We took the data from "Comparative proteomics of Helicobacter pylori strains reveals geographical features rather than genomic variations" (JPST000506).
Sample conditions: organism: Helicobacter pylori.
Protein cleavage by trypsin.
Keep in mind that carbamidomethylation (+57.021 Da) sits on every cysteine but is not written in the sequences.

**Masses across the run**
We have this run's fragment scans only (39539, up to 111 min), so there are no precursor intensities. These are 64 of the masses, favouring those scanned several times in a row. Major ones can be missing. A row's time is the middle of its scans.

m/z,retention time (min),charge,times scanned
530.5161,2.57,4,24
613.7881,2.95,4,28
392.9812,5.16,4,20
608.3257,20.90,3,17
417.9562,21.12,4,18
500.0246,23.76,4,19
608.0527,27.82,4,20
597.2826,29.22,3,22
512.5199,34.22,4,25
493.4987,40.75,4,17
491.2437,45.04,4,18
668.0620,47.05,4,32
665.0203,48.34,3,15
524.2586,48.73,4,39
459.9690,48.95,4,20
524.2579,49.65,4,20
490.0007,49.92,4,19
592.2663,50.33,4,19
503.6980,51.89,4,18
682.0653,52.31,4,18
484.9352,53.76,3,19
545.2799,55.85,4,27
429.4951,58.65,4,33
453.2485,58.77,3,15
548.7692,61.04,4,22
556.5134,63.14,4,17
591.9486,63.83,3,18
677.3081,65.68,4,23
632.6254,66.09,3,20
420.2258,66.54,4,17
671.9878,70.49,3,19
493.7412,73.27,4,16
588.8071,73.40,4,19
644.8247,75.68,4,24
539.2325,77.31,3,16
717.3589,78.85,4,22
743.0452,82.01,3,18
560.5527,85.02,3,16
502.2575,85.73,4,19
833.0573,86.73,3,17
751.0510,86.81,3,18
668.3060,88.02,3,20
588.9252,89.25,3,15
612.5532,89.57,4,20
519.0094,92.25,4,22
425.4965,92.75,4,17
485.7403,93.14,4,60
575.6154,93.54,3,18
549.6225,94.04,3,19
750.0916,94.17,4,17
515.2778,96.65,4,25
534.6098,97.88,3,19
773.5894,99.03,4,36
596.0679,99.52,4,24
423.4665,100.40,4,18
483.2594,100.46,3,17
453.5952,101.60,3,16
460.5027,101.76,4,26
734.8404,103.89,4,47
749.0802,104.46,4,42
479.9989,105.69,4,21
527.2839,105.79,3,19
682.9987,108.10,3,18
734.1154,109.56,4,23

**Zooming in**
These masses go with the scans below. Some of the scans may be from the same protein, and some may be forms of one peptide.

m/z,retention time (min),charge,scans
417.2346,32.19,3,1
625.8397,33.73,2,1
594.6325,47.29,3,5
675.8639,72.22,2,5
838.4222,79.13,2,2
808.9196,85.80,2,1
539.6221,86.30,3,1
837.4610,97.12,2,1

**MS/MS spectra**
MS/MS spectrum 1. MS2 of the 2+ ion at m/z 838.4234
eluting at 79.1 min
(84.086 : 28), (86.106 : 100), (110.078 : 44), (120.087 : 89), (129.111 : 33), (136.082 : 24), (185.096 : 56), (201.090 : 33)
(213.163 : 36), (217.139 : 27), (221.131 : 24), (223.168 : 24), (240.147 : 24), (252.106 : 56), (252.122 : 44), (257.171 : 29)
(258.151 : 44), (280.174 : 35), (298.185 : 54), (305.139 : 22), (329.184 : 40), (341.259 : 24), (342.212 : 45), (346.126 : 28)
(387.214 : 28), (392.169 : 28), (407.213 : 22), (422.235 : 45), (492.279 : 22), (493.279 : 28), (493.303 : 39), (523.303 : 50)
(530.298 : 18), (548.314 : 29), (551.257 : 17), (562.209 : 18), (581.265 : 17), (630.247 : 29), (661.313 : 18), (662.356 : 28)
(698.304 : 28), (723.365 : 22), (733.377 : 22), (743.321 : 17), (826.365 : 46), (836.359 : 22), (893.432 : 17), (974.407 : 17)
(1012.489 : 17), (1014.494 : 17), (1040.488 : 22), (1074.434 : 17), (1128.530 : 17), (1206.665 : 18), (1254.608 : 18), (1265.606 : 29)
Peak identities: b(2) at 185.096 | y(2)-NH3 at 258.151 | b(3)-H2O at 280.174 | b(3) at 298.185 | y(3) at 422.235 | y(4) at 523.303 | b(5)-H2O at 530.298 | b(5) at 548.314 | b(6) at 662.356 | b(7) at 733.377 | b(8) at 893.432 | a(9) at 1012.489 | y(8) at 1014.494 | b(9) at 1040.488 | y(9) at 1128.530 | b(11) at 1254.608 | y(10) at 1265.606
Shortlist:
1) SPLIHNACFLTFQK	high
Source protein: shikimate dehydrogenase (NADP(+)) (HG562_06130, A0AAE7P5V1)

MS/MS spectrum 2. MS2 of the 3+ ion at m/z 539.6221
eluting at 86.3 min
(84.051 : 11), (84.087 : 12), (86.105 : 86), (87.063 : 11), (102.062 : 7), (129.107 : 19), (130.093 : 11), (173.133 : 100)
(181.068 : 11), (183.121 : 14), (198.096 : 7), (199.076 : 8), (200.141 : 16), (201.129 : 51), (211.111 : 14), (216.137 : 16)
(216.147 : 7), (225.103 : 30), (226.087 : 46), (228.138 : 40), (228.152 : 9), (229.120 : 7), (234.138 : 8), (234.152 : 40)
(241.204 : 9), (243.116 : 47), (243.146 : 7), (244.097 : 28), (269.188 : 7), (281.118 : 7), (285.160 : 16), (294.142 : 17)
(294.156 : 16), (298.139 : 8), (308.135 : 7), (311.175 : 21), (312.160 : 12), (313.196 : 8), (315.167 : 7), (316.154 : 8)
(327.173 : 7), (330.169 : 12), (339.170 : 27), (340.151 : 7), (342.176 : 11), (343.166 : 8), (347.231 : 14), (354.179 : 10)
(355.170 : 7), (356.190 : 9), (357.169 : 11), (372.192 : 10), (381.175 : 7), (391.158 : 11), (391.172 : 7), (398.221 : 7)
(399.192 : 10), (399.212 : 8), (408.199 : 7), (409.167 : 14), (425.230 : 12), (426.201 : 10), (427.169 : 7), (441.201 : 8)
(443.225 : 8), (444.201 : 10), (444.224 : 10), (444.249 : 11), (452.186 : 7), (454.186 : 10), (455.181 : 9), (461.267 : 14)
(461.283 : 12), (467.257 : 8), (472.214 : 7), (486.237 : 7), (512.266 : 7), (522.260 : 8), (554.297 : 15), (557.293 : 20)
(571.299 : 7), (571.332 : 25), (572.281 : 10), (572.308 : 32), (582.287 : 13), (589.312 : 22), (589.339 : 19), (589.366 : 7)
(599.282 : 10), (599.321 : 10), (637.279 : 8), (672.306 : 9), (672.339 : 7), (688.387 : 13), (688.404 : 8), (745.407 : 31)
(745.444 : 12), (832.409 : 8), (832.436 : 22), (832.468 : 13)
Peak identities: a(2) at 173.133 | b(2) at 201.129 | y(2)-H2O at 216.137 | y(2) at 234.138 | internal GVQ at 285.160 | internal DLS-H2O at 298.139 | b(3)-H2O at 312.160 | internal NIS at 315.167 | internal DLS at 316.154 | b(3) at 330.169 | internal VQN at 342.176 | internal NLD at 343.166 | y(3) at 347.231 | internal QNI at 356.190 | internal SGVQ at 372.192 | b(4)-H2O at 426.201 | b(4)-NH3 at 427.169 | internal QNIS at 443.225 | b(4) at 444.201 | y(4)-NH3 at 444.249 | y(4) at 461.267 | y(10)-NH3++ at 522.260 | b(5) at 557.293 | y(5)-H2O at 571.332 | y(5)-NH3 at 572.308 | y(5) at 589.339 | b(6) at 672.306 | y(6) at 688.404 | y(7) at 745.407 | y(8) at 832.468
Shortlist:
1) SLENLDLSGVQNISK	high
Source protein: Sialidase (F7218_04965, A0A7K1P0K0)

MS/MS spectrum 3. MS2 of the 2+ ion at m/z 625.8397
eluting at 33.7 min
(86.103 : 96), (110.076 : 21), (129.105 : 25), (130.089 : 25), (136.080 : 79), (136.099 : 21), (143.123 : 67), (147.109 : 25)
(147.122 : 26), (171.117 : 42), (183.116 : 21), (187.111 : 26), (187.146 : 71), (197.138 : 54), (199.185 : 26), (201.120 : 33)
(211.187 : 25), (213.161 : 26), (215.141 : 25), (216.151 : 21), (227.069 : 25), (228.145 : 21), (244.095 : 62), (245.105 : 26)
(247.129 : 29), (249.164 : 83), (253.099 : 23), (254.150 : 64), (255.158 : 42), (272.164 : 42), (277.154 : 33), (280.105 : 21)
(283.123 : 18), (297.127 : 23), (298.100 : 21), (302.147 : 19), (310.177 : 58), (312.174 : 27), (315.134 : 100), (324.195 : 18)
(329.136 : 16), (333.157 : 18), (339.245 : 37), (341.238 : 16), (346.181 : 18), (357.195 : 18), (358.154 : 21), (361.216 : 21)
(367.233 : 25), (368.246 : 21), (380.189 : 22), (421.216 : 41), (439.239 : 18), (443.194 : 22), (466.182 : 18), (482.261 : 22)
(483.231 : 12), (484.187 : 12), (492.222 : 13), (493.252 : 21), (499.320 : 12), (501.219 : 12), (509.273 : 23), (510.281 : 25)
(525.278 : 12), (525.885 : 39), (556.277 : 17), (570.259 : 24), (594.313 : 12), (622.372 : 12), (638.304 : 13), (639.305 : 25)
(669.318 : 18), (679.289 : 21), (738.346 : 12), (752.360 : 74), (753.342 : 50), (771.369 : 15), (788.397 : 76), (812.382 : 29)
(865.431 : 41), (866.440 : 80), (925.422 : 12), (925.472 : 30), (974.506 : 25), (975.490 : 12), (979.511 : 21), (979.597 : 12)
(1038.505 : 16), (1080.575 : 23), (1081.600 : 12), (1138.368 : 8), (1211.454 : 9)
Peak identities: y(1)-H2O at 129.105 | y(1)-NH3 at 130.089 | a(2) at 143.123 | y(1) at 147.109 | b(2) at 171.117 | b(3)-H2O at 254.150 | b(3) at 272.164 | y(2) at 310.177 | b(4)-H2O at 367.233 | y(3)-H2O at 421.216 | y(3) at 439.239 | y(4)-NH3 at 493.252 | y(4) at 510.281 | y(5) at 639.305 | y(6) at 753.342 | y(7) at 866.440 | y(8) at 979.511 | y(9) at 1080.575
Shortlist:
1) GLTLINEAQ[Deamidated]YK	low
2) GLTLIN[Deamidated]EAQYK	low
3) GLTLINEAQYK with an M+1 precursor	very low
Source protein: Sialidase (F7218_04965, A0A7K1P0K0)

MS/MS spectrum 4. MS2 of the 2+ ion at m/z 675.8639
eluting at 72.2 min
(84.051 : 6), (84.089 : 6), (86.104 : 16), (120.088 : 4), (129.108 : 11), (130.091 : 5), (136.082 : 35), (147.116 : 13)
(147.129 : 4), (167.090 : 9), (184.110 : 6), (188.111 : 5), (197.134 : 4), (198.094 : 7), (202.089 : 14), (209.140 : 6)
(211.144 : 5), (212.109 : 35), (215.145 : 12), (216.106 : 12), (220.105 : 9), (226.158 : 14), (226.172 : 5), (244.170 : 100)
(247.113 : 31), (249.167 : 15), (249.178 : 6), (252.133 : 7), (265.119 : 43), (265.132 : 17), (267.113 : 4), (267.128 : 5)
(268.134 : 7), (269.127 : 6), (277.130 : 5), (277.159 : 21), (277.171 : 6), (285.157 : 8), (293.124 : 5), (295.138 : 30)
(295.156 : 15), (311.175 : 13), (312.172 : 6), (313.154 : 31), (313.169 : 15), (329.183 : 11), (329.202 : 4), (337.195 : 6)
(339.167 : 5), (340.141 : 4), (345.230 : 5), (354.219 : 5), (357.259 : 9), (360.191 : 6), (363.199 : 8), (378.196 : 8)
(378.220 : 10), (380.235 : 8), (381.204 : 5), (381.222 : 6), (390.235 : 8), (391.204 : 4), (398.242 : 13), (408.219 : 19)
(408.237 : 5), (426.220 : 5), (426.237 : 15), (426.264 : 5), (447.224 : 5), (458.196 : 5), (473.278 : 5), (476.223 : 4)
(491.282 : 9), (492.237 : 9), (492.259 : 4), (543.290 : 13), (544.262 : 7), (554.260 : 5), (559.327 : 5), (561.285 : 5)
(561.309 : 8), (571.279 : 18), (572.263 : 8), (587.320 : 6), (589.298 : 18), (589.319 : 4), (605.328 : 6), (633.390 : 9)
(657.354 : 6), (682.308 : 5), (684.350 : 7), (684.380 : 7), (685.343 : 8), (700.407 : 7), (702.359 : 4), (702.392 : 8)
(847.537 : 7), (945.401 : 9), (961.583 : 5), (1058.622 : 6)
Peak identities: y(1)-NH3 at 130.091 | y(1) at 147.116 | y(2)-H2O at 226.158 | y(2) at 244.170 | a(2) at 265.119 | b(2) at 293.124 | y(3) at 357.259 | y(5) at 633.390 | y(7) at 847.537 | y(8) at 961.583 | y(9) at 1058.622
Shortlist:
1) EYPNTIYIIPK	high
Source protein: Sialidase (F7218_04965, A0A7K1P0K0)

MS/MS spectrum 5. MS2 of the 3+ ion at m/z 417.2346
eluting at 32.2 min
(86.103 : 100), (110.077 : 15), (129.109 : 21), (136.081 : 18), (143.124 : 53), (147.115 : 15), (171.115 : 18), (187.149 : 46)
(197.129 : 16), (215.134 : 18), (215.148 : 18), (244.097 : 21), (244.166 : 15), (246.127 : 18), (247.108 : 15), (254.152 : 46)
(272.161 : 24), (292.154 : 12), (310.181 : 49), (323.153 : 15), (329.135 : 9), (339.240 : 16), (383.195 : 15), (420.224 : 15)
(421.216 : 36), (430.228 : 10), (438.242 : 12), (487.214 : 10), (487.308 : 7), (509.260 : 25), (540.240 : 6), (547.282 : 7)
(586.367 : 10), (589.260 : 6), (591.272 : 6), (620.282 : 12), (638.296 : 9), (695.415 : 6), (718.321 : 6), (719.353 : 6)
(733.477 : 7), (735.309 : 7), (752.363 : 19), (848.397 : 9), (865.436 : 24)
Peak identities: a(2) at 143.124 | y(1) at 147.115 | b(2) at 171.115 | a(3) at 244.166 | b(3)-H2O at 254.152 | b(3) at 272.161 | y(2) at 310.181 | y(3)-H2O at 420.224 | y(3)-NH3 at 421.216 | y(3) at 438.242 | y(4) at 509.260 | y(5)-H2O at 620.282 | y(5) at 638.296 | y(6)-NH3 at 735.309 | y(6) at 752.363 | y(7)-NH3 at 848.397 | y(7) at 865.436
Shortlist:
1) GLTLINEAQYK	high
Source protein: Sialidase (F7218_04965, A0A7K1P0K0)

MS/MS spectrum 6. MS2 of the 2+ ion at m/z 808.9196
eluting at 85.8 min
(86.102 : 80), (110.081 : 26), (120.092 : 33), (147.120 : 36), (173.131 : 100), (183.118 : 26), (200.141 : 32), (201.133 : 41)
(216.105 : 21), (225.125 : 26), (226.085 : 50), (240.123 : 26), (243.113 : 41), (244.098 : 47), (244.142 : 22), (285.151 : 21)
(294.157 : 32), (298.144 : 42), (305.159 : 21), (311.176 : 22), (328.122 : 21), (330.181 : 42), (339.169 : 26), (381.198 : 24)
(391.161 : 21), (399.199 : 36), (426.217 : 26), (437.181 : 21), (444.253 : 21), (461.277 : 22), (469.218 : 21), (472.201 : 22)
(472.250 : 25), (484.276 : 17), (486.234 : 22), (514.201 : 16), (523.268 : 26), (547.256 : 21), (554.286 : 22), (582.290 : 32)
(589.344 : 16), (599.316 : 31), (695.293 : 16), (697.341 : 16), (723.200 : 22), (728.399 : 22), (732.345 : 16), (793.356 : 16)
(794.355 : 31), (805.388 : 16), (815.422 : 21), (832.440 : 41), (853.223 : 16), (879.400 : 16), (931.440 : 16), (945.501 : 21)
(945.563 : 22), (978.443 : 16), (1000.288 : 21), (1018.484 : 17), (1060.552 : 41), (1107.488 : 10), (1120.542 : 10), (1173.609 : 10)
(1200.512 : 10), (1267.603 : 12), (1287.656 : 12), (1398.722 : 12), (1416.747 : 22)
Peak identities: a(2) at 173.131 | b(2)-H2O at 183.118 | internal GVQ at 285.151 | internal GVQN at 399.199 | y(4)-NH3 at 444.253 | y(4) at 461.277 | internal ENLD at 472.201 | y(5) at 589.344 | y(7)-NH3 at 728.399 | y(8)-NH3 at 815.422 | y(8) at 832.440 | y(9) at 945.563 | y(10) at 1060.552 | y(11) at 1173.609 | y(12) at 1287.656 | y(13)-H2O at 1398.722 | y(13) at 1416.747
Shortlist:
1) SLENLDLSGVQNISK	high
Source protein: Sialidase (F7218_04965, A0A7K1P0K0)

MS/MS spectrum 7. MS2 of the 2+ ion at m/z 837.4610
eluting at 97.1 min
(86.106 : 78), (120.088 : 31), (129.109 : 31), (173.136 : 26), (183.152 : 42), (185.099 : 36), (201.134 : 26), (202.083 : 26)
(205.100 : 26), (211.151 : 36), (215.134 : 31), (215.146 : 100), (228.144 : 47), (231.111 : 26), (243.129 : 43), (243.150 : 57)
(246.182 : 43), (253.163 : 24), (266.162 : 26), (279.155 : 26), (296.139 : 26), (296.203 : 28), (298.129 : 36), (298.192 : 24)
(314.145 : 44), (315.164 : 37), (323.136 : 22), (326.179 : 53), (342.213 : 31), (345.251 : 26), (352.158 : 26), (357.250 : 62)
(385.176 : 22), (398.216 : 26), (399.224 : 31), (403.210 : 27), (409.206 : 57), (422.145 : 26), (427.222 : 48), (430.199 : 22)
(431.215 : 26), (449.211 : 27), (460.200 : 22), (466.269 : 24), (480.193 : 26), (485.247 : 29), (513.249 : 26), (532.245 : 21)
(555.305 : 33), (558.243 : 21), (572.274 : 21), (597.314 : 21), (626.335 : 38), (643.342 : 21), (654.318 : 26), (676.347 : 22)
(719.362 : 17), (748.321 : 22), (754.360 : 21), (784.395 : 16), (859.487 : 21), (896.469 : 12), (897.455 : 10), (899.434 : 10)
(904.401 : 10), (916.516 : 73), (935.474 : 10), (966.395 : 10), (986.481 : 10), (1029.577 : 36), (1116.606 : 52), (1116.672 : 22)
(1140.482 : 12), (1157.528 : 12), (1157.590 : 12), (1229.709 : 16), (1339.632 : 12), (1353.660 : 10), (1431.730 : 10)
Peak identities: a(2) at 215.134 | b(2) at 243.129 | y(2) at 246.182 | b(3)-H2O at 326.179 | y(3) at 345.251 | b(4)-H2O at 427.222 | y(8) at 859.487 | y(9) at 916.516 | y(10) at 1029.577 | y(11) at 1116.606 | y(12) at 1229.709
Shortlist:
1) IETTLSLGASNLEVVK	high
Source protein: ABC transporter permease (HG562_07950, A0A0J8H9C8)

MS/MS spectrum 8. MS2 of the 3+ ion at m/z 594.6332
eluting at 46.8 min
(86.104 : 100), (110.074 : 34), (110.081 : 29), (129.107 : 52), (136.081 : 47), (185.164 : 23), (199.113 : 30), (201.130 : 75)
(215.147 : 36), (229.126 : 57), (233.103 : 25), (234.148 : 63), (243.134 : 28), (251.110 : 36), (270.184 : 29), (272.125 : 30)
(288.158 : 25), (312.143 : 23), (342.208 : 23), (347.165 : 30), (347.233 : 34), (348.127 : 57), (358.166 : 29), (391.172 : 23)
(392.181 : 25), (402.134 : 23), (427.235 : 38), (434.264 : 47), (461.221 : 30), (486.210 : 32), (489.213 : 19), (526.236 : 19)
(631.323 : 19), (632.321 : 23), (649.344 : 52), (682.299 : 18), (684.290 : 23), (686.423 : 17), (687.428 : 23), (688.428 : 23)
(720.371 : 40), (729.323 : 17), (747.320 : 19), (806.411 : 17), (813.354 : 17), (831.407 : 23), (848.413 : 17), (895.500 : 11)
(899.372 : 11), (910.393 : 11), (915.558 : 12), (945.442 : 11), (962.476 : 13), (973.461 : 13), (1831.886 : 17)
Peak identities: a(2) at 201.130 | b(2) at 229.126 | y(2) at 234.148 | internal SLS at 288.158 | b(3) at 342.208 | y(3) at 347.233 | internal ELD at 358.166 | internal LDY at 392.181 | internal INQA at 427.235 | y(4) at 434.264 | y(6)-H2O at 631.323 | y(6)-NH3 at 632.321 | y(6) at 649.344 | y(7) at 720.371 | y(8)-NH3 at 831.407 | y(8) at 848.413 | y(9)-NH3 at 945.442 | y(9) at 962.476
Shortlist:
1) VELDYSINQANTSLSK	medium
2) VEIDYSINQANTSLSK	very low
Source protein: Sialidase (F7218_04965, A0A7K1P0K0)

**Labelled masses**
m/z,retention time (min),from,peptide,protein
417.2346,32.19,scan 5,GLTLINEAQYK,Sialidase (A0A7K1P0K0)
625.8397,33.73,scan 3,GLTLINEAQ[Deamidated]YK (modification uncertain),Sialidase (A0A7K1P0K0)
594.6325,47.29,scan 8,VELDYSINQANTSLSK (I or L uncertain),Sialidase (A0A7K1P0K0)
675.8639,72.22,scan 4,EYPNTIYIIPK,Sialidase (A0A7K1P0K0)
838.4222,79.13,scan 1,SPLIHNACFLTFQK,shikimate dehydrogenase (NADP(+)) (A0AAE7P5V1)
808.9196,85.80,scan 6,SLENLDLSGVQNISK,Sialidase (A0A7K1P0K0)
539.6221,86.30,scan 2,SLENLDLSGVQNISK,Sialidase (A0A7K1P0K0)
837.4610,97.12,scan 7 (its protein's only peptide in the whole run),IETTLSLGASNLEVVK,ABC transporter permease (A0A0J8H9C8) (rests on one peptide)

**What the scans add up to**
- Scans 2, 3, 4, 5, 6 and 8: 4 peptides of Sialidase (F7218_04965, A0A7K1P0K0). These scans cover residues 7-21, 130-145, 228-238 and 307-317 of its 321 residues.